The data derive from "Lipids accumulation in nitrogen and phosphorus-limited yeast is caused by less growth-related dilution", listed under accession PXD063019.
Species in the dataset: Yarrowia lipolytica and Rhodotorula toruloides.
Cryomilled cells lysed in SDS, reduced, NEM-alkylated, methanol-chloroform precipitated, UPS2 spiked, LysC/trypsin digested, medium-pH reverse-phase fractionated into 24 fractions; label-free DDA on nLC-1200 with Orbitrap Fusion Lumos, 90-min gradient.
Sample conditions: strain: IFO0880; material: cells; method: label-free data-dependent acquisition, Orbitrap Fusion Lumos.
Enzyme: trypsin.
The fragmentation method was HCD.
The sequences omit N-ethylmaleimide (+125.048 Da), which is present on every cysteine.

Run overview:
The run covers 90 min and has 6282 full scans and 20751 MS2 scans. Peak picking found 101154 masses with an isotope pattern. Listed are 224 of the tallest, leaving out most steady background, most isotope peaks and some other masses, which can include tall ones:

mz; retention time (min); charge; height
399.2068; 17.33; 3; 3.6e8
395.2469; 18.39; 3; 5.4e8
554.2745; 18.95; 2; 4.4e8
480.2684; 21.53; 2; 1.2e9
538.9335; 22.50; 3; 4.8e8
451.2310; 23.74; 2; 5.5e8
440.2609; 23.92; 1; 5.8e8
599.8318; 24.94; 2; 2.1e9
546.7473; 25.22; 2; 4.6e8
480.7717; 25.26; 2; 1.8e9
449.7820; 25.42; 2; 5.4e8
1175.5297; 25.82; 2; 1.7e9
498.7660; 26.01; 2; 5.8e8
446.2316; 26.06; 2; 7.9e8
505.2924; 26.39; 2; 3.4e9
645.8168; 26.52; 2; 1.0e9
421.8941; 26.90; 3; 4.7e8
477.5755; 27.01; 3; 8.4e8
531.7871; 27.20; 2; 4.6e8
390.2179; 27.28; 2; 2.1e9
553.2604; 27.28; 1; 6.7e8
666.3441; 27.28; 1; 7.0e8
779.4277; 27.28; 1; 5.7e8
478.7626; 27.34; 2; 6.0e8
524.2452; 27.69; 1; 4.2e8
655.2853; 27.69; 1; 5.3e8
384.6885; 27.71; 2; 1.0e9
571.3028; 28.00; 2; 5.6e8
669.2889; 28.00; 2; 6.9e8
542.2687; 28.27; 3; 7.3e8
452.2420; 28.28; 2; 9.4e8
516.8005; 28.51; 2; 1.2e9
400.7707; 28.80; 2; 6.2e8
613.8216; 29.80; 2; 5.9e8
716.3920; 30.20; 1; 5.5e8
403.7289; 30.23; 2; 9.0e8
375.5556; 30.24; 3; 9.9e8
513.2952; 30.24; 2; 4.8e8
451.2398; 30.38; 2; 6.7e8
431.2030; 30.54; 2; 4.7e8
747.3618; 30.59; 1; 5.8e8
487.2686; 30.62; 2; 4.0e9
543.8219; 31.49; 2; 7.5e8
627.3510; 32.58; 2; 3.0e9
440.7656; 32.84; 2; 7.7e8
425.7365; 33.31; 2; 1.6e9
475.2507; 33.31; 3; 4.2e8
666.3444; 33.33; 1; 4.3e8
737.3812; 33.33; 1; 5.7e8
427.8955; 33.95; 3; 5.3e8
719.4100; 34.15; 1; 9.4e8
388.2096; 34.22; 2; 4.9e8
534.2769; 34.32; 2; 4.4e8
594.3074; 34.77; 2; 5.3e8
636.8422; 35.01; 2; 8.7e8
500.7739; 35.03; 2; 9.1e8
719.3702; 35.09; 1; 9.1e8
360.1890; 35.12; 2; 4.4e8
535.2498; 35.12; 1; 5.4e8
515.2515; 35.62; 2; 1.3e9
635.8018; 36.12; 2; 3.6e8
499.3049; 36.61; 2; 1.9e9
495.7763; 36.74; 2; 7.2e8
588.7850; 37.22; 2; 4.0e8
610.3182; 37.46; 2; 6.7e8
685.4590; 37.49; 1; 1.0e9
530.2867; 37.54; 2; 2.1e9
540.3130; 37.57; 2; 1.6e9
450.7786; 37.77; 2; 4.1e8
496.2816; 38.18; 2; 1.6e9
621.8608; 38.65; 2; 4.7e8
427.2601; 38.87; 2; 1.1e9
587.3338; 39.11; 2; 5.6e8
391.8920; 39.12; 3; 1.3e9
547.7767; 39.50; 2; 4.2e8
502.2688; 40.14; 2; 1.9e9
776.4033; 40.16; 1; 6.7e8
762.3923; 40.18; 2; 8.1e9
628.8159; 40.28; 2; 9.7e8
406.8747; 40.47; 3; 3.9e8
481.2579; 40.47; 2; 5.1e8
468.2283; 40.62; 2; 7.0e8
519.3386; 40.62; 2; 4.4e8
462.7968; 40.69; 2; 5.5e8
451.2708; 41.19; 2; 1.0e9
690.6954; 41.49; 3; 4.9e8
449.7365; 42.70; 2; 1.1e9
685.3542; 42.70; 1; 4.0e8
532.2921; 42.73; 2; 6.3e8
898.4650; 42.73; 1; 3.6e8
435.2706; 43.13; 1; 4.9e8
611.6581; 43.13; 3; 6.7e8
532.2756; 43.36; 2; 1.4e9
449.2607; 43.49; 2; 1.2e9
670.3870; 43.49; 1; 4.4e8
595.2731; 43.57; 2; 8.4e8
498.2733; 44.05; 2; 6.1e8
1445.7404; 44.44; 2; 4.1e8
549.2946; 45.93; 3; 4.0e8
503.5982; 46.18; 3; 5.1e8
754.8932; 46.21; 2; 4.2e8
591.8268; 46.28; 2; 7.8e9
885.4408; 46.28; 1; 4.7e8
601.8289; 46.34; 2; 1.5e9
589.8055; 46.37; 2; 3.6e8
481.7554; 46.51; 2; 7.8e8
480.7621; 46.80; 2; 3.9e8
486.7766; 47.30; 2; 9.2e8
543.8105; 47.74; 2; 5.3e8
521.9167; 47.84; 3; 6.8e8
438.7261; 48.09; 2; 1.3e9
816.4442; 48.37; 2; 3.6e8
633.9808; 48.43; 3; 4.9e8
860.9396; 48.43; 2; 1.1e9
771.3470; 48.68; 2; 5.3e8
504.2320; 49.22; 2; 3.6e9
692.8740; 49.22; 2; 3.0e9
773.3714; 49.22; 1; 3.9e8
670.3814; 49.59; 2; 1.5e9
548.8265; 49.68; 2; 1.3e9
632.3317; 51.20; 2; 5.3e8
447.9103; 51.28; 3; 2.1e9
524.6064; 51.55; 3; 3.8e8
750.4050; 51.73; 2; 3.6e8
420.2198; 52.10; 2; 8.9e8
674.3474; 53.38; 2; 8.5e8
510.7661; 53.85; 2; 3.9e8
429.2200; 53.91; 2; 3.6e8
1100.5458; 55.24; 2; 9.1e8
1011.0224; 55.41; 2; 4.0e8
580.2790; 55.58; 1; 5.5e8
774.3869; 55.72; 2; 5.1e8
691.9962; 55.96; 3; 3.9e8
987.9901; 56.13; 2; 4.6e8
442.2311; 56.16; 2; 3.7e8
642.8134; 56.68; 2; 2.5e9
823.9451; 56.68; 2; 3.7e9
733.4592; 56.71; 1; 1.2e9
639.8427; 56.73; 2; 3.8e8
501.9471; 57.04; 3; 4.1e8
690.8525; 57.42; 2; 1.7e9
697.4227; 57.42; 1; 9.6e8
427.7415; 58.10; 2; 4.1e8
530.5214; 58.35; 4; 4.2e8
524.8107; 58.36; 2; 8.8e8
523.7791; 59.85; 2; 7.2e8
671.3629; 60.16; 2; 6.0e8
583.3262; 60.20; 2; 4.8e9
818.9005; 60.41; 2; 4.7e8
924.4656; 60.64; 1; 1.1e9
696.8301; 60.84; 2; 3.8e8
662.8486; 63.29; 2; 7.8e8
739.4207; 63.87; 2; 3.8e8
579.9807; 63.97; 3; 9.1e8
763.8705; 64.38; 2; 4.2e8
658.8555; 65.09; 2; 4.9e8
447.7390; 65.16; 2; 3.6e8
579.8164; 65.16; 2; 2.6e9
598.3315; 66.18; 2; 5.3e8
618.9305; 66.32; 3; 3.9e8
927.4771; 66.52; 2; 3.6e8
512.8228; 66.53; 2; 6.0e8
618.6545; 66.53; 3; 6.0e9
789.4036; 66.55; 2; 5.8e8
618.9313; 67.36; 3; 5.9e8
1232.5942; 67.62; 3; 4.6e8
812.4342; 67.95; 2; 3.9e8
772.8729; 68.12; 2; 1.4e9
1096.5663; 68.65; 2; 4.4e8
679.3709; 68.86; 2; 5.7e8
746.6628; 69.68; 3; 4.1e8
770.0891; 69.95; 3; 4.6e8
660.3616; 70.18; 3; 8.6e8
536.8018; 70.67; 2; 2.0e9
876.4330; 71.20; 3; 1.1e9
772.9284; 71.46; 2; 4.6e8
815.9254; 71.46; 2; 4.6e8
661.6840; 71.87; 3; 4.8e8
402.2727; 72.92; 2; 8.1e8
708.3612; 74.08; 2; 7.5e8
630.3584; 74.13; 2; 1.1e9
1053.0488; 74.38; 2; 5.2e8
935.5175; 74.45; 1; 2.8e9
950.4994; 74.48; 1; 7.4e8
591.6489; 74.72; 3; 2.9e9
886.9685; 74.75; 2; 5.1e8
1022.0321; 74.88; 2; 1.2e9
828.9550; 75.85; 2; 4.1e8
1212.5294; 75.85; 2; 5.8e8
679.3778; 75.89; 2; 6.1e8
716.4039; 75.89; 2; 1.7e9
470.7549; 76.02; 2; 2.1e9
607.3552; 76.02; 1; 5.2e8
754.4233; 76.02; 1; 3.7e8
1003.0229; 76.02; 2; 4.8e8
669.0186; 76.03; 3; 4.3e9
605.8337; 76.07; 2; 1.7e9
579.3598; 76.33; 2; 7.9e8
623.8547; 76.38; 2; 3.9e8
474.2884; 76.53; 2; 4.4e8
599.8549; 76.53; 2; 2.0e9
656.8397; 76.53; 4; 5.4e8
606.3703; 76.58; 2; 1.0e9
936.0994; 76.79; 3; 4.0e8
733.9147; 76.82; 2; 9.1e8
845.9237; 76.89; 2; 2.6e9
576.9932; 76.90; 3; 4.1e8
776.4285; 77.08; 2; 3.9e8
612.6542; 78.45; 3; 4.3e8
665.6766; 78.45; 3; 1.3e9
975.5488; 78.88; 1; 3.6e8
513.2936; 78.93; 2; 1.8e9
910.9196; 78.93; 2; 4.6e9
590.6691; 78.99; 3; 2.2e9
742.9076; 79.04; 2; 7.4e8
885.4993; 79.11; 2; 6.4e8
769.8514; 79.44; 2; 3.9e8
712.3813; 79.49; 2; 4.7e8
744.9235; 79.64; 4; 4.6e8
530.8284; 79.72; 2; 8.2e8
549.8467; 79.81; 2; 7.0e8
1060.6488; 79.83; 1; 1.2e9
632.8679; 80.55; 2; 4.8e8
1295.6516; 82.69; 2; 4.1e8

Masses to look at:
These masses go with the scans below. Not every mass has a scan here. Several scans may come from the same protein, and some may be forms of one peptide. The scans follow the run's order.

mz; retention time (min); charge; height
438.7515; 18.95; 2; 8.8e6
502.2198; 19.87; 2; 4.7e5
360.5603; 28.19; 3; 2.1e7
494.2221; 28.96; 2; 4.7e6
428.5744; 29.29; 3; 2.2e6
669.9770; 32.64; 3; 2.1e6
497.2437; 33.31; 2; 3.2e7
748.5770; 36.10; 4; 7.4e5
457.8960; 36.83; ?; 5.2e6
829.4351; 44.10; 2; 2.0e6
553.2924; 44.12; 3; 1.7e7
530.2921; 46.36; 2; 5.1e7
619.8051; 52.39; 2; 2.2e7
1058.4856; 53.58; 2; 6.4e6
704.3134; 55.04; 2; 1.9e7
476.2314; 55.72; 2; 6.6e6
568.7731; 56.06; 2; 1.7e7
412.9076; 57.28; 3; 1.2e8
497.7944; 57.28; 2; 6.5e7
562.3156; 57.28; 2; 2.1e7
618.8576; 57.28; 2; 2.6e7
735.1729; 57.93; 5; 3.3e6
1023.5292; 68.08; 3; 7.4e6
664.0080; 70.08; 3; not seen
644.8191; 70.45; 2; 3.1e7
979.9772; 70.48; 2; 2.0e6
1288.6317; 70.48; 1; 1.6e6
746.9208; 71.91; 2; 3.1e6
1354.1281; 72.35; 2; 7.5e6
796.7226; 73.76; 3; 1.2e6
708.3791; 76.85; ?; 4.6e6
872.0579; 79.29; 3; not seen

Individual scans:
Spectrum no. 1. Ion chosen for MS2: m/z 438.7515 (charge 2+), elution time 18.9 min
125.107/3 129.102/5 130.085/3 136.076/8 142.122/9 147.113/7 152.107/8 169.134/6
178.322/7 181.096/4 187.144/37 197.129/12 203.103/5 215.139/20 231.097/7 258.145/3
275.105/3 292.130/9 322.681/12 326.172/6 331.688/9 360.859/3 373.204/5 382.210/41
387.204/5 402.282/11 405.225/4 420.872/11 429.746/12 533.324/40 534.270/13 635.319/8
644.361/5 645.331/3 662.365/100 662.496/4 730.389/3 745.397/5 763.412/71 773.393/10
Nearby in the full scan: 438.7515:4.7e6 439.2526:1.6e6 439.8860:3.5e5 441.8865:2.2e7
Peptide matches:
1. LTEMVRK | very strong, 99%
Protein: VLRF1 domain-containing protein (FGENESH: predicted gene_16.80, A0A0K3CQB2)
What each peak is: 129.10 = y1-H2O | 130.09 = y1-NH3 | 147.11 = y1 | 187.14 = a2 | 197.13 = b2-H2O | 203.10 = int TE-CO | 215.14 = b2 | 231.10 = int TE | 322.68 = y5-H2O^2+ | 326.17 = b3-H2O | 331.69 = y5^2+ | 373.20 = y6-H2O^2+ | 382.21 = y6^2+ | 402.28 = y3 | 429.75 = precursor-H2O^2+ | 533.32 = y4 | 644.36 = y5-H2O | 662.37 = y5 | 730.39 = b6 | 745.40 = y6-H2O | 763.41 = y6

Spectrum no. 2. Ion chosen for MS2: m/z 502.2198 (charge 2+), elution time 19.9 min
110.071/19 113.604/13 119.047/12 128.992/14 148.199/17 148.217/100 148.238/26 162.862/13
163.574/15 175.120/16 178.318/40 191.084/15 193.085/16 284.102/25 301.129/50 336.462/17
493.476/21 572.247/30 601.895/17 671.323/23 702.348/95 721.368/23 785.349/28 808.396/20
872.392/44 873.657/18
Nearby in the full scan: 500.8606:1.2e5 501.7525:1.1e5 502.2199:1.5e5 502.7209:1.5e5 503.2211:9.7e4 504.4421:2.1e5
Peptide matches:
1. MSNVM(ox)YSR | very strong, 99%
Protein: Proteasome subunit beta (FGENESH: predicted gene_2.331, A0A0K3CDR9)
What each peak is: 175.12 = y1 | 191.08 = a2 | 572.25 = y4 | 671.32 = y5 | 785.35 = y6 | 808.40 = y7-CH4SO | 872.39 = y7

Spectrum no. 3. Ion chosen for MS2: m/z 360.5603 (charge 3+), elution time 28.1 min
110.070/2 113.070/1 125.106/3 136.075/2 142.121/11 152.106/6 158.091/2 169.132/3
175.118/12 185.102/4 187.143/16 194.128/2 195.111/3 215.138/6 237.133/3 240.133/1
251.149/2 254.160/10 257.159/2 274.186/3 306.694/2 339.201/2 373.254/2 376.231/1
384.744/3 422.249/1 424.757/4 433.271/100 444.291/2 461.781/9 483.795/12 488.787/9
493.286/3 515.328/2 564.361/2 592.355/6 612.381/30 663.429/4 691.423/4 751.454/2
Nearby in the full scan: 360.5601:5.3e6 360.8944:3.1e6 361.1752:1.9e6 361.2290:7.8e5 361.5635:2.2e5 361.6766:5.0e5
Peptide matches:
1. LTPRPAAVVR | very strong, 99%
Protein: Small ribosomal subunit protein mS29 (AAT19DRAFT_16410, A0A2T0A3E7)
What each peak is: 158.09 = y1-NH3 | 175.12 = y1 | 187.14 = a2 | 215.14 = b2 | 240.13 = int PAA | 254.16 = int PR | 257.16 = y2-NH3 | 274.19 = y2 | 306.69 = y6^2+ | 339.20 = int PAAV | 373.25 = y3 | 376.23 = y7-NH3^2+ | 384.74 = y7^2+ | 422.25 = int PRPA | 424.76 = y8-NH3^2+ | 433.27 = y8^2+ | 444.29 = y4 | 483.80 = y9^2+ | 493.29 = int PRPAA | 515.33 = y5 | 592.36 = int PRPAAV | 612.38 = y6 | 751.45 = y7-NH3

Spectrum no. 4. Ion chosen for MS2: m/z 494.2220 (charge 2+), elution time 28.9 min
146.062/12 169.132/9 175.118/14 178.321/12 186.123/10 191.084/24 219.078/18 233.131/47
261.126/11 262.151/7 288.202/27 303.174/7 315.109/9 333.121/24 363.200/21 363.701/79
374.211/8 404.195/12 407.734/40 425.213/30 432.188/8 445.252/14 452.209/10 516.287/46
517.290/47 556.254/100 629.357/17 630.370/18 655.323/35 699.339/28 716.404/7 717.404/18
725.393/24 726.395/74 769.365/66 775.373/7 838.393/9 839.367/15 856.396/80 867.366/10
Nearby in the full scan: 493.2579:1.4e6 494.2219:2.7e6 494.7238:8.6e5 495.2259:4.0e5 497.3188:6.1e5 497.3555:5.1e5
Compared with scan 2, this peptide measures about 16.00 Da lighter. Shared peaks include that scan's y1. Moved by the same mass: that scan's y4 to 556.25, y5 to 655.32, y6 to 769.37, y7 to 856.40.
Peptide matches:
1. MSNVMYSR | very strong, 99%
Protein: Proteasome subunit beta (FGENESH: predicted gene_2.331, A0A0K3CDR9)
What each peak is: 175.12 = y1 | 191.08 = a2 | 219.08 = b2 | 262.15 = y2 | 315.11 = b3-H2O | 333.12 = b3 | 404.20 = a4 | 425.21 = y3 | 432.19 = b4 | 556.25 = y4 | 655.32 = y5 | 769.37 = y6 | 838.39 = y7-H2O | 839.37 = y7-NH3 | 856.40 = y7

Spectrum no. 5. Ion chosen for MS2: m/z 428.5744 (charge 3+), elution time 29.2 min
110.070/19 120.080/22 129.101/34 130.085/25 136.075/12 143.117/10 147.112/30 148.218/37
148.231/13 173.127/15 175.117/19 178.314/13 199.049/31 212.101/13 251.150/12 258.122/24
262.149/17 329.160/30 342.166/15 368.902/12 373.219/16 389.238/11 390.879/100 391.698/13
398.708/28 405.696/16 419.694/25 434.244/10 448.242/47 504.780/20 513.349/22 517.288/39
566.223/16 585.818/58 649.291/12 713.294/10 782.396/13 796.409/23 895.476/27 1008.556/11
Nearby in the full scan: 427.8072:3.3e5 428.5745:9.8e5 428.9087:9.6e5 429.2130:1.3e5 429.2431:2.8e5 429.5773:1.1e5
Peptide matches:
1. LHRYPEVLEK | strong, 90%
Protein: Proteophosphoglycan 5 (FGENESH: predicted gene_17.101, A0A0K3CRP8)
What each peak is: 110.07 = immonium H | 129.10 = y1-H2O | 130.09 = y1-NH3 | 136.08 = immonium Y | 147.11 = y1 | 251.15 = b2 | 389.24 = y3 | 390.88 = y9^3+ | 398.71 = b6^2+ | 448.24 = b7^2+ | 504.78 = b8^2+ | 517.29 = y8^2+ | 585.82 = y9^2+ | 796.41 = b6 | 895.48 = b7 | 1008.56 = b8

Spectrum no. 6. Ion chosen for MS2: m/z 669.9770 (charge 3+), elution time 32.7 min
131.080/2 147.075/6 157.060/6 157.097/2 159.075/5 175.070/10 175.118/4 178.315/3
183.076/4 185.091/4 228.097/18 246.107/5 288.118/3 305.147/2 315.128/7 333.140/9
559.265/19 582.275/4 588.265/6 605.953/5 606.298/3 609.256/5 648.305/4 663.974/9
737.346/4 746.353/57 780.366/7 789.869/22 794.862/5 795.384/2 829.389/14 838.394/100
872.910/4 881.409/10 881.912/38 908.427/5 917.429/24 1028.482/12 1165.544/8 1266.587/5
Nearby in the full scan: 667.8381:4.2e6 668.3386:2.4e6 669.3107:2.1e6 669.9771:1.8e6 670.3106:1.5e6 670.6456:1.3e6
Peptide matches:
1. SSASPSPQTHFTSSTMQAR | very strong, 99%
Protein: Diphthine--ammonia ligase (FGENESH: predicted gene_13.238, A0A0K3CPB8)
What each peak is: 131.08 = int SA-CO | 147.08 = a2 | 157.06 = b2-H2O | 157.10 = int SP-CO | 159.08 = int SA | 175.07 = b2 | 175.12 = y1 | 185.09 = int SP | 228.10 = b3-H2O | 246.11 = b3 | 305.15 = a4 | 315.13 = b4-H2O | 333.14 = b4 | 606.30 = y5 | 648.31 = int PSPQTH | 663.97 = precursor-H2O^3+ | 737.35 = y13-H2O^2+ | 746.35 = y13^2+ | 780.37 = y7 | 789.87 = y14^2+ | 829.39 = y15-H2O^2+ | 838.39 = y15^2+ | 872.91 = y16-H2O^2+ | 881.41 = y8 | 881.91 = y16^2+ | 908.43 = y17-H2O^2+ | 917.43 = y17^2+ | 1028.48 = y9 | 1165.54 = y10 | 1266.59 = y11

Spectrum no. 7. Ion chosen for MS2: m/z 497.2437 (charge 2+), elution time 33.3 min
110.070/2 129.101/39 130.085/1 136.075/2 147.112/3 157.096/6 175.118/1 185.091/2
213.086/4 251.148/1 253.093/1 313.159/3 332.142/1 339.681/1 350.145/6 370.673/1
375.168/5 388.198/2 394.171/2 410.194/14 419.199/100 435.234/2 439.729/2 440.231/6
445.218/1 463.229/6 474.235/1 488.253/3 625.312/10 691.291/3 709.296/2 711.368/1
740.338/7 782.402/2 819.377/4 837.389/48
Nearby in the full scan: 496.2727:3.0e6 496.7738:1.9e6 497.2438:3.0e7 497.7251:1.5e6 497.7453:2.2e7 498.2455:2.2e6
Peptide matches:
1. GVPDHICK | strong, 95%
Protein: non-specific serine/threonine protein kinase (RHTO0S_10e04412g, A0A061B5H8)
What each peak is: 110.07 = immonium H | 129.10 = a2 | 130.09 = y1-NH3 | 147.11 = y1 | 157.10 = b2 | 185.09 = int PD-CO | 213.09 = int PD | 251.15 = int HI | 253.09 = int DH | 313.16 = y4^2+ | 350.15 = int PDH | 370.67 = y5^2+ | 375.17 = y2 | 410.19 = y6-H2O^2+ | 419.20 = y6^2+ | 463.23 = int PDHI | 488.25 = y3 | 625.31 = y4 | 740.34 = y5 | 819.38 = y6-H2O | 837.39 = y6

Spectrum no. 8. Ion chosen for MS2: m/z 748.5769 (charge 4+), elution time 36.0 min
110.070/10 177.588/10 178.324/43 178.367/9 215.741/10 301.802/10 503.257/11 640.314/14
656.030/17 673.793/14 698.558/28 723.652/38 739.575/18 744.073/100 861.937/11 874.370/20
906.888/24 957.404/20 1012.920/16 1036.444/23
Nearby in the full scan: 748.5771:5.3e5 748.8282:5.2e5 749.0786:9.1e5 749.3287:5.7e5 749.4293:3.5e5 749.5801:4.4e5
Peptide matches:
1. EAVAHADEPSATMDDHFAEAQQHQAER | strong, 90%
Protein: Proteophosphoglycan ppg1 (FGENESH: predicted gene_1.696, A0A0K3C8M9)
What each peak is: 110.07 = immonium H | 503.26 = y4 | 640.31 = y5 | 673.79 = y24^4+ | 698.56 = y25^4+ | 723.65 = y19^3+ | 744.07 = precursor-H2O^4+ | 874.37 = y23^3+ | 906.89 = y15^2+ | 957.40 = y16^2+ | 1012.92 = b19^2+ | 1036.44 = y18^2+

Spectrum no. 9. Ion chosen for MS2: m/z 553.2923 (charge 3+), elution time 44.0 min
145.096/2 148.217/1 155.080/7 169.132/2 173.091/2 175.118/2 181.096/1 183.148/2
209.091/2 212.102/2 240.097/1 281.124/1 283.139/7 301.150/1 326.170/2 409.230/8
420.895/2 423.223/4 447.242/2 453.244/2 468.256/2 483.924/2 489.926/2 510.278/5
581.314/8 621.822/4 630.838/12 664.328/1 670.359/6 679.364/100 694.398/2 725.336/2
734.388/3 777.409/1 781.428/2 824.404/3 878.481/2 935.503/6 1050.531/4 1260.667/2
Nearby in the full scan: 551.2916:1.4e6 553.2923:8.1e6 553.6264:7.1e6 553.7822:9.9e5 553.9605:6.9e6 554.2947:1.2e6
Peptide matches:
1. ATQPPLDGPSLATPHR | very strong, 99%
Protein: Uncharacterized protein (FGENESH: predicted gene_14.201, A0A0K3CQR2)
What each peak is: 145.10 = a2 | 155.08 = b2-H2O | 173.09 = b2 | 175.12 = y1 | 283.14 = b3-H2O | 301.15 = b3 | 326.17 = int PLD | 409.23 = y3 | 423.22 = int PPLD | 453.24 = y13^3+ | 468.26 = y9^2+ | 510.28 = y4 | 581.31 = y5 | 630.84 = y12^2+ | 670.36 = y13-H2O^2+ | 679.36 = y13^2+ | 694.40 = y6 | 734.39 = y14-H2O^2+ | 781.43 = y7 | 878.48 = y8 | 935.50 = y9 | 1050.53 = y10 | 1260.67 = y12

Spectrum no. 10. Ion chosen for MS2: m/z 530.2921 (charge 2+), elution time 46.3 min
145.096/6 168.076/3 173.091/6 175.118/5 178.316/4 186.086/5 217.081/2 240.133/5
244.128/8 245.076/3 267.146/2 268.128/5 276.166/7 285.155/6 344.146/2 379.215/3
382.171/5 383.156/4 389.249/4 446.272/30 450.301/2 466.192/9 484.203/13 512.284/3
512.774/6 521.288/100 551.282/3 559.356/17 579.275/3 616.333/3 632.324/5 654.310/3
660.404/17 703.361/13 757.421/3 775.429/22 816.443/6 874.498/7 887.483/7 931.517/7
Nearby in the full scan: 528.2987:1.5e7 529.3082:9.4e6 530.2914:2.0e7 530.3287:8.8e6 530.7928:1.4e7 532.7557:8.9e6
Peptide matches:
1. QGVDTLGLTR | very strong, 99%
Protein: Serine/threonine-protein kinase RIO1 (FGENESH: predicted gene_11.179, A0A0K3CM95)
What each peak is: 168.08 = b2-H2O | 175.12 = y1 | 186.09 = b2 | 217.08 = int DT | 267.15 = b3-H2O | 268.13 = b3-NH3 | 276.17 = y2 | 285.16 = b3 | 379.22 = y7-H2O^2+ | 382.17 = b4-H2O | 383.16 = b4-NH3 | 389.25 = y3 | 446.27 = y4 | 484.20 = b5-NH3 | 521.29 = precursor-H2O^2+ | 559.36 = y5 | 654.31 = b7-NH3 | 660.40 = y6 | 757.42 = y7-H2O | 775.43 = y7 | 874.50 = y8 | 931.52 = y9
Further peaks fit a co-eluting peptide: TAAIAGDLEAK, charge 2, m/z 530.29; its peaks: 173.09 = b2 | 244.13 = b3 | 632.32 = y6 | 703.36 = y7 | 816.44 = y8 | 887.48 = y9

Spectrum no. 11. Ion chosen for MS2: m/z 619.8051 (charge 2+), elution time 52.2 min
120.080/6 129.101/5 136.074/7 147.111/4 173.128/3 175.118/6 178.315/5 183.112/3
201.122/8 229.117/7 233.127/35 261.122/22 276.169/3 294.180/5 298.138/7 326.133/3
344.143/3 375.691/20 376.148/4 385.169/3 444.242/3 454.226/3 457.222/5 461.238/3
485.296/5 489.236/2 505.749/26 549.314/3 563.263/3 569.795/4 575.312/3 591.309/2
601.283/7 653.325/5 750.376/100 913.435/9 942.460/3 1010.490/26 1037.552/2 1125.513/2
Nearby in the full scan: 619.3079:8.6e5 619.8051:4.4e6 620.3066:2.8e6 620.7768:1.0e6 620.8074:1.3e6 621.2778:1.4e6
Peptide matches:
1. LDPYPSIYDR | very strong, 99%
Protein: Small ribosomal subunit protein mS29 (AAT19DRAFT_16410, A0A2T0A3E7)
What each peak is: 136.07 = immonium Y | 175.12 = y1 | 201.12 = a2 | 229.12 = b2 | 233.13 = int PY-CO | 261.12 = int PY | 375.69 = y6^2+ | 376.15 = int DPY | 457.22 = y7^2+ | 461.24 = a4 | 489.24 = b4 | 505.75 = y8^2+ | 563.26 = y9^2+ | 653.33 = y5 | 750.38 = y6 | 913.44 = y7 | 1010.49 = y8 | 1125.51 = y9

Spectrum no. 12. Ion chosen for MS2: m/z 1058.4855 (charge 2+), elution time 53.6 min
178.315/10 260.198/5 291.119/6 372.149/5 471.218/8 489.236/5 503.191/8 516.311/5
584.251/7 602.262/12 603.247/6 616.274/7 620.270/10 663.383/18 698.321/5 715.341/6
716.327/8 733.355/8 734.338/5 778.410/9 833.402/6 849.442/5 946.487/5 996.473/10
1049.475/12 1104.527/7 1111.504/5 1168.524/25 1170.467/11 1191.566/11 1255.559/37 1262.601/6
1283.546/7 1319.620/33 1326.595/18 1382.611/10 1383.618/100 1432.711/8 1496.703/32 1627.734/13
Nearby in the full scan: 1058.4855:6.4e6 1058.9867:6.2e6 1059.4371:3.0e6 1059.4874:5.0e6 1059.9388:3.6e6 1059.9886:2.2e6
Peptide matches:
1. VSNSTMIGASGDM(ox)ADFQQIK | very strong, 99%
Protein: Proteasome subunit beta (FGENESH: predicted gene_2.331, A0A0K3CDR9)
What each peak is: 260.20 = y2 | 471.22 = b5-H2O | 489.24 = b5 | 516.31 = y4 | 602.26 = b6-H2O | 603.25 = b6-NH3 | 620.27 = b6 | 663.38 = y5 | 715.34 = b7-H2O | 716.33 = b7-NH3 | 733.36 = b7 | 778.41 = y6 | 849.44 = y7 | 996.47 = y8 | 1049.48 = precursor-H2O^2+ | 1104.53 = y10-CH4SO | 1111.50 = y9 | 1168.52 = y10 | 1191.57 = y11-CH4SO | 1255.56 = y11 | 1262.60 = y12-CH4SO | 1319.62 = y13-CH4SO | 1326.60 = y12 | 1383.62 = y13 | 1432.71 = y14-CH4SO | 1496.70 = y14 | 1627.73 = y15

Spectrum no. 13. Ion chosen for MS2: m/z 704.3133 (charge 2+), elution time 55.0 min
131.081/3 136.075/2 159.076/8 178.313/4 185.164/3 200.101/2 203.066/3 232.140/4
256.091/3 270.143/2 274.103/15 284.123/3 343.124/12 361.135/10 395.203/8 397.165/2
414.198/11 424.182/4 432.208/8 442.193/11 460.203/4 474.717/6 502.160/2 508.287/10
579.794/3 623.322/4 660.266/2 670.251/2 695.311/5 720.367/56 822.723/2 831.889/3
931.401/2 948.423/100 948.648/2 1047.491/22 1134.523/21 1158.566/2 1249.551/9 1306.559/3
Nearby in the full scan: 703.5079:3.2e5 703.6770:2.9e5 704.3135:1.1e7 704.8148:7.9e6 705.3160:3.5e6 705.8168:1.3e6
Peptide matches:
1. TGDSVCPDIYGR | very strong, 99%
Protein: Proteophosphoglycan ppg4 (AAT19DRAFT_10993, A0A2S9ZYJ9)
What each peak is: 131.08 = a2 | 136.08 = immonium Y | 159.08 = b2 | 203.07 = int DS | 232.14 = y2 | 256.09 = b3-H2O | 274.10 = b3 | 343.12 = b4-H2O | 361.14 = b4 | 395.20 = y3 | 432.21 = a5 | 442.19 = b5-H2O | 460.20 = b5 | 474.72 = y7^2+ | 508.29 = y4 | 670.25 = b6-H2O | 695.31 = precursor-H2O^2+ | 720.37 = y6 | 931.40 = y7-NH3 | 948.42 = y7 | 1047.49 = y8 | 1134.52 = y9 | 1249.55 = y10

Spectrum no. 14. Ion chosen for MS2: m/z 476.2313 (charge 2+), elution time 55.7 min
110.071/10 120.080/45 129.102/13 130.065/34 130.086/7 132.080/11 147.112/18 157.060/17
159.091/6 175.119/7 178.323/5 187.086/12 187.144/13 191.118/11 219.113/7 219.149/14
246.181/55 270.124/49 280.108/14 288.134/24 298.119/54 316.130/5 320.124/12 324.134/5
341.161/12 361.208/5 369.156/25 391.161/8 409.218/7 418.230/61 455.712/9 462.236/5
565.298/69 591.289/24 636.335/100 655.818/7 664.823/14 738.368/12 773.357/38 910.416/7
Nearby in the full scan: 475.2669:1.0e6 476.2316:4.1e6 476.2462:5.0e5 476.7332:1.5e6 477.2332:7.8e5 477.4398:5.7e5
Peptide matches:
1. EWAFGDVK | very strong, 99%
Protein: Small ribosomal subunit protein mS29 (AAT19DRAFT_16410, A0A2T0A3E7)
What each peak is: 120.08 = immonium F | 129.10 = y1-H2O | 130.09 = y1-NH3 | 147.11 = y1 | 159.09 = immonium W | 191.12 = int AF-CO | 219.11 = int AF | 246.18 = y2 | 288.13 = a2 | 298.12 = b2-H2O | 316.13 = b2 | 320.12 = int FGD | 361.21 = y3 | 369.16 = b3-H2O | 391.16 = int AFGD | 418.23 = y4 | 565.30 = y5 | 636.34 = y6

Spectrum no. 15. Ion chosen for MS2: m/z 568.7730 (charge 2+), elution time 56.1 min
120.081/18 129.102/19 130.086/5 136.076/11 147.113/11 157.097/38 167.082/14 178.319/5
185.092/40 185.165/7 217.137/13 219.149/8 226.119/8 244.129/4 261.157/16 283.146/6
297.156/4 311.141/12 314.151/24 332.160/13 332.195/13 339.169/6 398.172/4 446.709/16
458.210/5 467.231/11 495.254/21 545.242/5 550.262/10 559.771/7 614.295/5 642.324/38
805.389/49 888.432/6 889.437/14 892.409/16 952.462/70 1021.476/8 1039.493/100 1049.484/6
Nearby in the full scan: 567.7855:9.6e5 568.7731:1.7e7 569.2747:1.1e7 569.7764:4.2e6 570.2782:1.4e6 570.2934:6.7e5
Peptide matches:
1. PSFYFYANK | very strong, 99%
Protein: Proteophosphoglycan ppg4 (AAT19DRAFT_10993, A0A2S9ZYJ9)
What each peak is: 120.08 = immonium F | 129.10 = y1-H2O | 130.09 = y1-NH3 | 136.08 = immonium Y | 147.11 = y1 | 157.10 = a2 | 167.08 = b2-H2O | 185.09 = b2 | 244.13 = y2-NH3 | 261.16 = y2 | 283.15 = int FY-CO | 311.14 = int FY | 314.15 = b3-H2O | 332.16 = b3 | 332.20 = y3 | 398.17 = int SFY | 458.21 = int FYF | 495.25 = y4 | 545.24 = int SFYF | 559.77 = precursor-H2O^2+ | 642.32 = y5 | 805.39 = y6 | 952.46 = y7 | 1021.48 = y8-H2O | 1039.49 = y8

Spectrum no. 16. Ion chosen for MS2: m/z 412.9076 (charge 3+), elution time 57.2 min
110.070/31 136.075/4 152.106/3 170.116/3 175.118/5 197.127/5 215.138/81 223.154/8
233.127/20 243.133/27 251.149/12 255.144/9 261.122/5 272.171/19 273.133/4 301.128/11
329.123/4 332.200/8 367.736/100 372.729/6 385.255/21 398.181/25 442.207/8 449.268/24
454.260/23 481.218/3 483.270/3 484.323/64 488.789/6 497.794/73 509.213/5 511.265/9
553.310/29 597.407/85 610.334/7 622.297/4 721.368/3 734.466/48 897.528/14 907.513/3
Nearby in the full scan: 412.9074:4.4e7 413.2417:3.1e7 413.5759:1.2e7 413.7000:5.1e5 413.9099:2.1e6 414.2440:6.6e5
Peptide matches:
1. LEPYHLVIPR | very strong, 99%
Protein: Small ribosomal subunit protein mS29 (AAT19DRAFT_16410, A0A2T0A3E7)
What each peak is: 110.07 = immonium H | 136.08 = immonium Y | 175.12 = y1 | 215.14 = a2 | 223.15 = int HL-CO | 233.13 = int PY-CO | 243.13 = b2 | 251.15 = int HL | 255.14 = y2-NH3 | 261.12 = int PY | 272.17 = y2 | 273.13 = int YH-CO | 301.13 = int YH | 332.20 = y8^3+ | 367.74 = y6^2+ | 385.26 = y3 | 398.18 = int PYH | 449.27 = y7^2+ | 483.27 = b8^2+ | 484.32 = y4 | 497.79 = y8^2+ | 511.27 = int PYHL | 553.31 = y9-H2O^2+ | 597.41 = y5 | 610.33 = int PYHLV | 622.30 = b5-H2O | 734.47 = y6 | 897.53 = y7

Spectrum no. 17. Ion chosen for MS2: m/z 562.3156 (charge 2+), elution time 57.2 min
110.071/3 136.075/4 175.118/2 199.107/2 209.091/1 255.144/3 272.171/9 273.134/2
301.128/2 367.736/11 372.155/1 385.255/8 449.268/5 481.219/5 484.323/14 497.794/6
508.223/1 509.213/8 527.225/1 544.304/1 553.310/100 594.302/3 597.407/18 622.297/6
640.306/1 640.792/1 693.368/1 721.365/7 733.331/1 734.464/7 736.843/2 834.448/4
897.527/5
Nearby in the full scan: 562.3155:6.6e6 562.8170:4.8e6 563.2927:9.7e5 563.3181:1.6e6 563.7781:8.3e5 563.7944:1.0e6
Against scan 16, this peptide measures about 113.08 Da lighter. The two peak together, so the shorter may have broken off the longer in the ion source. Recurring here: scan 16's y3, y4, y5, y6, y6^2+, y7, y7^2+ and y8^2+.
Peptide matches:
1. EPYHLVIPR | very strong, 99%
Protein: Small ribosomal subunit protein mS29 (AAT19DRAFT_16410, A0A2T0A3E7)
What each peak is: 110.07 = immonium H | 136.08 = immonium Y | 175.12 = y1 | 199.11 = a2 | 209.09 = b2-H2O | 255.14 = y2-NH3 | 272.17 = y2 | 273.13 = int YH-CO | 301.13 = int YH | 367.74 = y6^2+ | 372.16 = b3-H2O | 385.26 = y3 | 449.27 = y7^2+ | 484.32 = y4 | 497.79 = y8^2+ | 509.21 = b4-H2O | 527.23 = b4 | 553.31 = precursor-H2O^2+ | 597.41 = y5 | 622.30 = b5-H2O | 640.31 = b5 | 721.37 = b6-H2O | 734.46 = y6 | 834.45 = b7-H2O | 897.53 = y7

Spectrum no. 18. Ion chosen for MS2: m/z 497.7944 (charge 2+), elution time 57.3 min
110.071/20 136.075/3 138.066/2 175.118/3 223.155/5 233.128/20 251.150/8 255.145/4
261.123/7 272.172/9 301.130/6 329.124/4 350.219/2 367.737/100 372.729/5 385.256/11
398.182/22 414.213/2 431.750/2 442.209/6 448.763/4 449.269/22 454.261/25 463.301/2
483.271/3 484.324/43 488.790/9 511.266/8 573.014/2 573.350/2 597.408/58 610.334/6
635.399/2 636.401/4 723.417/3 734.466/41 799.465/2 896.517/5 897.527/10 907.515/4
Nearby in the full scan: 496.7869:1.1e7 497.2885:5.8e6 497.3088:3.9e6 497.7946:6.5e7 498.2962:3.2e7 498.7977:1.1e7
Relative to scan 17, the neutral mass is about 129.04 Da lighter. The two peak together, so the shorter may have broken off the longer in the ion source. The peaks in common include that scan's y2, y3, y4, y5, y6, y6^2+, y7 and y7^2+. Shifted by that mass: scan 17's b4 to 398.18 (b3 here), b5 to 511.27 (b4 here).
Peptide matches:
1. PYHLVIPR | very strong, 99%
Protein: Small ribosomal subunit protein mS29 (AAT19DRAFT_16410, A0A2T0A3E7)
What each peak is: 110.07 = immonium H | 136.08 = immonium Y | 175.12 = y1 | 223.16 = int HL-CO | 233.13 = a2 | 251.15 = int HL | 255.15 = y2-NH3 | 261.12 = b2 | 272.17 = y2 | 301.13 = int YH | 350.22 = int HLV | 367.74 = y6^2+ | 385.26 = y3 | 398.18 = b3 | 414.21 = int YHL | 449.27 = y7^2+ | 463.30 = int HLVI | 483.27 = a4 | 484.32 = y4 | 488.79 = precursor-H2O^2+ | 511.27 = b4 | 597.41 = y5 | 610.33 = b5 | 723.42 = b6 | 734.47 = y6 | 897.53 = y7

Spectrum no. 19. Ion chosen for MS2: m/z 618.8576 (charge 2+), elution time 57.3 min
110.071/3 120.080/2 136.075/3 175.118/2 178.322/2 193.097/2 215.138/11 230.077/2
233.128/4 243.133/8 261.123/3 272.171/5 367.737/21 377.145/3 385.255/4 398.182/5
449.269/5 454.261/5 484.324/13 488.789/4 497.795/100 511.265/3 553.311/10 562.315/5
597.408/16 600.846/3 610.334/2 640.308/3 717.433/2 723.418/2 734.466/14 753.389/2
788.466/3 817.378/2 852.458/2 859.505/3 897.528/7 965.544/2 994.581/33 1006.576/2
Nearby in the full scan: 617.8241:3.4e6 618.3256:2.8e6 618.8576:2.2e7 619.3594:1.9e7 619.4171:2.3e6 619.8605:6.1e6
The same neutral mass as scan 16, in a different charge state and at about the same time. The peaks in common include that scan's y3, y4, y5, y6, y6^2+, y7, y7^2+ and y8^2+.
Peptide matches:
1. LEPYHLVIPR | very strong, 99%
Protein: Small ribosomal subunit protein mS29 (AAT19DRAFT_16410, A0A2T0A3E7)
What each peak is: 110.07 = immonium H | 136.08 = immonium Y | 175.12 = y1 | 215.14 = a2 | 233.13 = int PY-CO | 243.13 = b2 | 261.12 = int PY | 272.17 = y2 | 367.74 = y6^2+ | 385.26 = y3 | 398.18 = int PYH | 449.27 = y7^2+ | 484.32 = y4 | 497.80 = y8^2+ | 511.27 = int PYHL | 553.31 = y9-H2O^2+ | 562.32 = y9^2+ | 597.41 = y5 | 610.33 = int PYHLV | 640.31 = b5 | 717.43 = y6-NH3 | 723.42 = int PYHLVI | 734.47 = y6 | 753.39 = b6 | 852.46 = b7 | 897.53 = y7 | 965.54 = b8 | 994.58 = y8

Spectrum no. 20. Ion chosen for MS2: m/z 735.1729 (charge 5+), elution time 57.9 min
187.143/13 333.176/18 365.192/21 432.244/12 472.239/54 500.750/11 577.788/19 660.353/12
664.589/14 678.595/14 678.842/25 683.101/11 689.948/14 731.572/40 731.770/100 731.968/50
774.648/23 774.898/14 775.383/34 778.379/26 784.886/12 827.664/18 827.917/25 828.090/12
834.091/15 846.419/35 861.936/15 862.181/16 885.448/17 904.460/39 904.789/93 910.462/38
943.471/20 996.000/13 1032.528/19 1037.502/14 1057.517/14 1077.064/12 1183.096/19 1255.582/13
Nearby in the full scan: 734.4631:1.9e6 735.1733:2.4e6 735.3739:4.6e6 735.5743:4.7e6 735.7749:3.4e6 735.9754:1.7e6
Peptide matches:
1. QVHPDPSLLTRPEDIEHNRPVSPGGPADDLVADK | strong, 90%
Protein: Proteophosphoglycan ppg1 (FGENESH: predicted gene_1.696, A0A0K3C8M9)
What each peak is: 333.18 = y3 | 365.19 = b3 | 432.24 = y4 | 472.24 = y9^2+ | 500.75 = y10^2+ | 577.79 = y12^2+ | 660.35 = y6 | 731.57 = precursor-H2O^5+ | 731.77 = precursor-NH3^5+ | 731.97 = precursor-NH3^5+ 13C | 775.38 = y7 | 784.89 = b14-NH3^2+ | 846.42 = y8 | 910.46 = b25^3+ | 943.47 = y9 | 1032.53 = y29^3+ | 1057.52 = y11

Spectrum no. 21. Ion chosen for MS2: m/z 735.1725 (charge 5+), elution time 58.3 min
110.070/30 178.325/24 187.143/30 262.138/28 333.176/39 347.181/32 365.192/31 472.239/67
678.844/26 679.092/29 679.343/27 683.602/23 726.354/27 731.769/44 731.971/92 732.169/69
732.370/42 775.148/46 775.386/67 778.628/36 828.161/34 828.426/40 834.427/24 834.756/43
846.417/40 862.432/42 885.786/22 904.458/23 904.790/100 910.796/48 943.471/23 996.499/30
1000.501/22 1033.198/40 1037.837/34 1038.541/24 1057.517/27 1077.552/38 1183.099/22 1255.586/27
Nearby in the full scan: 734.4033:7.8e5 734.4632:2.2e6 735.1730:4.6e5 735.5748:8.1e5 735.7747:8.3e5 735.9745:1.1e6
The same precursor as scan 20 and at about the same time. The peaks in common include that scan's b3, y3, y7, y8, y9, y9^2+ and y11.
Peptide matches:
1. QVHPDPSLLTRPEDIEHNRPVSPGGPADDLVADK | weak, 60%
2. anything else | weak, 40%
Protein: Proteophosphoglycan ppg1 (FGENESH: predicted gene_1.696, A0A0K3C8M9), if the peptide is right
What each peak is: 110.07 = immonium H | 262.14 = y2 | 333.18 = y3 | 347.18 = b3-H2O | 365.19 = b3 | 472.24 = y9^2+ | 731.77 = precursor-NH3^5+ | 731.97 = precursor-NH3^5+ 13C | 732.17 = precursor-NH3^5+ 13C2 | 732.37 = precursor-NH3^5+ 13C3 | 775.39 = y7 | 846.42 = y8 | 943.47 = y9 | 1000.50 = y10 | 1057.52 = y11

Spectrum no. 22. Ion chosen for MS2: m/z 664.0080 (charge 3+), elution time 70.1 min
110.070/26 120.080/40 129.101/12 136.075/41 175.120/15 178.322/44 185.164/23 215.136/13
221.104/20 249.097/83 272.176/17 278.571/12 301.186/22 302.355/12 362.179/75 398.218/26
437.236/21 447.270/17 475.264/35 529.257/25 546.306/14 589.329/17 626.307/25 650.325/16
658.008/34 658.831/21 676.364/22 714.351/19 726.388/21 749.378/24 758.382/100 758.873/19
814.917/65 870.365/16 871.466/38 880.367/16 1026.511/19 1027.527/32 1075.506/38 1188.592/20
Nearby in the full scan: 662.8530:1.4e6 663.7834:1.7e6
Peptide matches:
1. (pyro)-QHLIAQQLSDFHTELAR | very strong, 99%
Protein: Uncharacterized protein (FGENESH: predicted gene_14.201, A0A0K3CQR2)
What each peak is: 110.07 = immonium H | 120.08 = immonium F | 175.12 = y1 | 221.10 = a2 | 249.10 = b2 | 362.18 = b3 | 437.24 = y7^2+ | 447.27 = a4 | 475.26 = b4 | 529.26 = y9-H2O^2+ | 546.31 = b5 | 589.33 = y5 | 650.33 = y11-NH3^2+ | 658.01 = precursor-H2O^3+ | 658.83 = y11^2+ | 714.35 = y12-NH3^2+ | 726.39 = y6 | 749.38 = y13-H2O^2+ | 758.38 = y13^2+ | 814.92 = y14^2+ | 871.47 = y15^2+ | 1075.51 = y9 | 1188.59 = y10

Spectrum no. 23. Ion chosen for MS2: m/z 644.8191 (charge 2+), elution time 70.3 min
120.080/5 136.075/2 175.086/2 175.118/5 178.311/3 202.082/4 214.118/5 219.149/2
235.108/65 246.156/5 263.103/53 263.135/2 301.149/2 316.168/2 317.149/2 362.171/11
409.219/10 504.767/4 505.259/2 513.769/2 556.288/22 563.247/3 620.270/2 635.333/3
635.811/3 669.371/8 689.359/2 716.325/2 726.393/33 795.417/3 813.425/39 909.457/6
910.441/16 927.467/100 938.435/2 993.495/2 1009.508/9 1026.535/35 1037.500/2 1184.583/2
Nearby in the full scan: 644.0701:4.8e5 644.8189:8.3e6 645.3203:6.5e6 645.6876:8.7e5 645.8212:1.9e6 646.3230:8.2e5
Peptide matches:
1. DFVNSGLFYAR | very strong, 99%
Protein: Proteophosphoglycan ppg4 (AAT19DRAFT_10993, A0A2S9ZYJ9)
What each peak is: 120.08 = immonium F | 136.08 = immonium Y | 175.12 = y1 | 202.08 = int NS | 214.12 = int VN | 235.11 = a2 | 246.16 = y2 | 263.10 = b2 | 301.15 = int VNS | 362.17 = b3 | 409.22 = y3 | 504.77 = y9-H2O^2+ | 505.26 = y9-NH3^2+ | 513.77 = y9^2+ | 556.29 = y4 | 563.25 = b5 | 620.27 = b6 | 635.81 = precursor-H2O^2+ | 669.37 = y5 | 716.33 = b7-NH3 | 726.39 = y6 | 795.42 = y7-H2O | 813.43 = y7 | 909.46 = y8-H2O | 910.44 = y8-NH3 | 927.47 = y8 | 1009.51 = y9-NH3 | 1026.54 = y9

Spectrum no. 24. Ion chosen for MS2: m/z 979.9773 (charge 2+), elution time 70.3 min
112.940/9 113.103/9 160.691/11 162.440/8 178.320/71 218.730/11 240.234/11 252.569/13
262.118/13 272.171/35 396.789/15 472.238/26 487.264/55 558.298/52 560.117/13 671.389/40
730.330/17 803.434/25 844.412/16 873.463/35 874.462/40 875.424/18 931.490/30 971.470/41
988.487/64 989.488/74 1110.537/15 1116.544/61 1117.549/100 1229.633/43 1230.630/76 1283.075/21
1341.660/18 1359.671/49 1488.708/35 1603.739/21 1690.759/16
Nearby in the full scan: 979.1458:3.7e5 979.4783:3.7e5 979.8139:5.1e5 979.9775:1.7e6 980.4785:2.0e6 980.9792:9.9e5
Peptide matches:
1. VGLSDEELQDAMLAGSAPR | very strong, 99%
Protein: Uncharacterized protein (FGENESH: predicted gene_14.201, A0A0K3CQR2)
What each peak is: 272.17 = y2 | 472.24 = b5 | 487.26 = y5 | 558.30 = y6 | 671.39 = y7 | 730.33 = b7 | 873.46 = y9 | 971.47 = b9 | 988.49 = y10 | 989.49 = y10 13C | 1116.54 = y11 | 1229.63 = y12 | 1341.66 = y13-NH3

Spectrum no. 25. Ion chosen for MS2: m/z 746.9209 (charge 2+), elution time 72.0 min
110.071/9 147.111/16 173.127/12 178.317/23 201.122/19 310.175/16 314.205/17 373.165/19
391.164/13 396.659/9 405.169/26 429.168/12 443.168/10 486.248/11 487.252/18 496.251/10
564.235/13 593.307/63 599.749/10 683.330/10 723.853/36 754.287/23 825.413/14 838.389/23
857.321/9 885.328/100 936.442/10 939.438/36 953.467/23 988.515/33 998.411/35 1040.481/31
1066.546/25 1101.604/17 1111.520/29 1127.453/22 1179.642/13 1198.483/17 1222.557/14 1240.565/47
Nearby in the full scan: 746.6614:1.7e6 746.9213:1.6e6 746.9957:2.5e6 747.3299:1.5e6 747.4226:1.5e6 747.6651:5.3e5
Peptide matches:
1. SILLLQAASYAQSK | very strong, 99%
Protein: Small ribosomal subunit protein mS29 (AAT19DRAFT_16410, A0A2T0A3E7)
What each peak is: 147.11 = y1 | 173.13 = a2 | 201.12 = b2 | 314.21 = b3 | 683.33 = y6 | 825.41 = y8 | 936.44 = y9-NH3 | 953.47 = y9 | 1066.55 = y10 | 1179.64 = y11

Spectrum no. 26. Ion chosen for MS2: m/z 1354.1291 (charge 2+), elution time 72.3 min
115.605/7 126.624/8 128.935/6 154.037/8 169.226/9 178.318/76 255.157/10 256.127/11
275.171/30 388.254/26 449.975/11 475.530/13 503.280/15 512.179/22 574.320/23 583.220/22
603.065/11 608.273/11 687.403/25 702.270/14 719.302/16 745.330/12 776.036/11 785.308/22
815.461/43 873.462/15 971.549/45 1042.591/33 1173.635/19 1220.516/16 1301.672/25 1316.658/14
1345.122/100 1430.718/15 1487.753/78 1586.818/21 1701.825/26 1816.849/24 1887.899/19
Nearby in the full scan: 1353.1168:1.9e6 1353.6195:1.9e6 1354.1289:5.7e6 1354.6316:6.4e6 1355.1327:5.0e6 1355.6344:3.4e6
Peptide matches:
1. QGEMTATTADDVGEQMAGVQLADIGAK | very strong, 99%
Protein: non-specific serine/threonine protein kinase (RHTO0S_10e04412g, A0A061B5H8)
What each peak is: 275.17 = y3 | 388.25 = y4 | 503.28 = y5 | 574.32 = y6 | 687.40 = y7 | 702.27 = b7-NH3 | 719.30 = b7 | 815.46 = y8 | 971.55 = y10 | 1042.59 = y11 | 1173.64 = y12 | 1220.52 = b12 | 1301.67 = y13 | 1345.12 = precursor-H2O^2+ | 1430.72 = y14 | 1487.75 = y15 | 1586.82 = y16 | 1701.83 = y17 | 1816.85 = y18 | 1887.90 = y19

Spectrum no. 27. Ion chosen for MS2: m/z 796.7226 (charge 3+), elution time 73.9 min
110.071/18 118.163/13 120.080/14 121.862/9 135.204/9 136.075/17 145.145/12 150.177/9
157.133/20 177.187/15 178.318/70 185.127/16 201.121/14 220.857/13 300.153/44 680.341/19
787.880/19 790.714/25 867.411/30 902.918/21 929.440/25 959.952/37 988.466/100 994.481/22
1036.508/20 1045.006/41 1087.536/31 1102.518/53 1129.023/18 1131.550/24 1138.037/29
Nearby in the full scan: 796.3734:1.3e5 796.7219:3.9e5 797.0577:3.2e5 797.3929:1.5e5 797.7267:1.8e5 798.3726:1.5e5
Peptide matches:
1. IADLGNASWTDLHFTNDIQTR | very strong, 99%
Protein: non-specific serine/threonine protein kinase (RHTO0S_10e04412g, A0A061B5H8)
What each peak is: 110.07 = immonium H | 120.08 = immonium F | 157.13 = a2 | 185.13 = b2 | 300.15 = b3 | 680.34 = y11^2+ | 790.71 = precursor-H2O^3+ | 867.41 = y14^2+ | 902.92 = y15^2+ | 959.95 = y16^2+ | 988.47 = y17^2+ | 994.48 = y8 | 1036.51 = y18-NH3^2+ | 1045.01 = y18^2+ | 1102.52 = y19^2+ | 1129.02 = y20-H2O^2+ | 1131.55 = y9 | 1138.04 = y20^2+

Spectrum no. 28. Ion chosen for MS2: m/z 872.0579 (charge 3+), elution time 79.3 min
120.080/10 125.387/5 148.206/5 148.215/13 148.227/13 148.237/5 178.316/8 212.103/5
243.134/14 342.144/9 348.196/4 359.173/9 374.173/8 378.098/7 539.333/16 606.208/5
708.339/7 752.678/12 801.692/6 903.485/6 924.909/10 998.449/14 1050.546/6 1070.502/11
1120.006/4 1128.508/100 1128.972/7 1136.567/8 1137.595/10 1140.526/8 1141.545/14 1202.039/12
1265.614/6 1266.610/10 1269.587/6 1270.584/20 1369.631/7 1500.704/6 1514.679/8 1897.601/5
Peptide matches:
1. NPFPYFFNGDYEYEIQSDGRR | strong, 90%
Protein: Proteophosphoglycan ppg4 (AAT19DRAFT_10993, A0A2S9ZYJ9)
What each peak is: 120.08 = immonium F | 212.10 = b2 | 243.13 = y4-H2O^2+ | 342.14 = b3-NH3 | 359.17 = b3 | 708.34 = y11^2+ | 752.68 = y18^3+ | 801.69 = y19^3+ | 924.91 = y15^2+ | 998.45 = y16^2+ | 1120.01 = y18-NH3^2+ | 1128.51 = y18^2+ | 1202.04 = y19^2+

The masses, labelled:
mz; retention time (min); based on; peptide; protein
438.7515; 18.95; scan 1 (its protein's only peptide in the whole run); LTEMVRK; VLRF1 domain-containing protein (A0A0K3CQB2) (rests on one peptide)
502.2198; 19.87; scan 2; MSNVM(ox)YSR; Proteasome subunit beta (A0A0K3CDR9)
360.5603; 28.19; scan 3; LTPRPAAVVR; Small ribosomal subunit protein mS29 (A0A2T0A3E7)
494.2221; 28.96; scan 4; MSNVMYSR; Proteasome subunit beta (A0A0K3CDR9)
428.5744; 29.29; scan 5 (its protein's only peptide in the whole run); LHRYPEVLEK; Proteophosphoglycan 5 (A0A0K3CRP8) (rests on one peptide)
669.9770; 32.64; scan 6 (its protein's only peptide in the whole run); SSASPSPQTHFTSSTMQAR; Diphthine--ammonia ligase (A0A0K3CPB8) (rests on one peptide)
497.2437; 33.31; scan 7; GVPDHICK; non-specific serine/threonine protein kinase (A0A061B5H8)
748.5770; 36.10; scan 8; EAVAHADEPSATMDDHFAEAQQHQAER; Proteophosphoglycan ppg1 (A0A0K3C8M9)
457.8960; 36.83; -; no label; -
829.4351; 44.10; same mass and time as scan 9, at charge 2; ATQPPLDGPSLATPHR; Uncharacterized protein (A0A0K3CQR2)
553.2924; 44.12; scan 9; ATQPPLDGPSLATPHR; Uncharacterized protein (A0A0K3CQR2)
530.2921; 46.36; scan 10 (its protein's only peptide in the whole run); QGVDTLGLTR; Serine/threonine-protein kinase RIO1 (A0A0K3CM95) (rests on one peptide)
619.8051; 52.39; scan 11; LDPYPSIYDR; Small ribosomal subunit protein mS29 (A0A2T0A3E7)
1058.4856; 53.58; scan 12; VSNSTMIGASGDM(ox)ADFQQIK; Proteasome subunit beta (A0A0K3CDR9)
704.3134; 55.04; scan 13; TGDSVCPDIYGR; Proteophosphoglycan ppg4 (A0A2S9ZYJ9)
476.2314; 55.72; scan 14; EWAFGDVK; Small ribosomal subunit protein mS29 (A0A2T0A3E7)
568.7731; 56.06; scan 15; PSFYFYANK; Proteophosphoglycan ppg4 (A0A2S9ZYJ9)
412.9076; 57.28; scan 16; LEPYHLVIPR; Small ribosomal subunit protein mS29 (A0A2T0A3E7)
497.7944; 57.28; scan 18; PYHLVIPR; Small ribosomal subunit protein mS29 (A0A2T0A3E7)
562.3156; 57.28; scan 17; EPYHLVIPR; Small ribosomal subunit protein mS29 (A0A2T0A3E7)
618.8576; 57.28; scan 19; LEPYHLVIPR; Small ribosomal subunit protein mS29 (A0A2T0A3E7)
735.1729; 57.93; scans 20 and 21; QVHPDPSLLTRPEDIEHNRPVSPGGPADDLVADK; Proteophosphoglycan ppg1 (A0A0K3C8M9)
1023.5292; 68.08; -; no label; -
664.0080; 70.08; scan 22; (pyro)-QHLIAQQLSDFHTELAR; Uncharacterized protein (A0A0K3CQR2)
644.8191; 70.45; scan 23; DFVNSGLFYAR; Proteophosphoglycan ppg4 (A0A2S9ZYJ9)
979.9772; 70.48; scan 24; VGLSDEELQDAMLAGSAPR; Uncharacterized protein (A0A0K3CQR2)
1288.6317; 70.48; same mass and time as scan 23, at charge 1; DFVNSGLFYAR; Proteophosphoglycan ppg4 (A0A2S9ZYJ9)
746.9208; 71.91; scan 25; SILLLQAASYAQSK; Small ribosomal subunit protein mS29 (A0A2T0A3E7)
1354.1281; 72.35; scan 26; QGEMTATTADDVGEQMAGVQLADIGAK; non-specific serine/threonine protein kinase (A0A061B5H8)
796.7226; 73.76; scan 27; IADLGNASWTDLHFTNDIQTR; non-specific serine/threonine protein kinase (A0A061B5H8)
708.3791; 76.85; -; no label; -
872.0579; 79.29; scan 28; NPFPYFFNGDYEYEIQSDGRR; Proteophosphoglycan ppg4 (A0A2S9ZYJ9)

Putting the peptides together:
- Scans 2, 4 and 12: 2 peptides of Proteasome subunit beta (FGENESH: predicted gene_2.331, A0A0K3CDR9). These scans cover residues 90-109 and 137-144 of its 275 residues.
- Scans 3, 11, 14, 16, 17, 18, 19 and 25: 7 peptides of Small ribosomal subunit protein mS29 (AAT19DRAFT_16410, A0A2T0A3E7). These scans cover residues 120-129, 163-176, 234-241, 305-314 and 359-368 of its 445 residues.
- Scans 7, 26 and 27: 3 peptides of non-specific serine/threonine protein kinase (RHTO0S_10e04412g, A0A061B5H8). These scans cover residues 200-207, 327-353 and 471-491 of its 719 residues.
- Scans 8 and 20: 2 peptides of Proteophosphoglycan ppg1 (FGENESH: predicted gene_1.696, A0A0K3C8M9). These scans cover residues 17-50 and 64-90 of its 278 residues. Scan 21 may belong here too.
- Scans 9, 22 and 24: 3 peptides of Uncharacterized protein (FGENESH: predicted gene_14.201, A0A0K3CQR2). These scans cover residues 13-28, 789-805 and 1274-1292 of its 1922 residues.
- Scans 13, 15, 23 and 28: 4 peptides of Proteophosphoglycan ppg4 (AAT19DRAFT_10993, A0A2S9ZYJ9). These scans cover residues 78-86, 461-481, 494-504 and 924-935 of its 944 residues.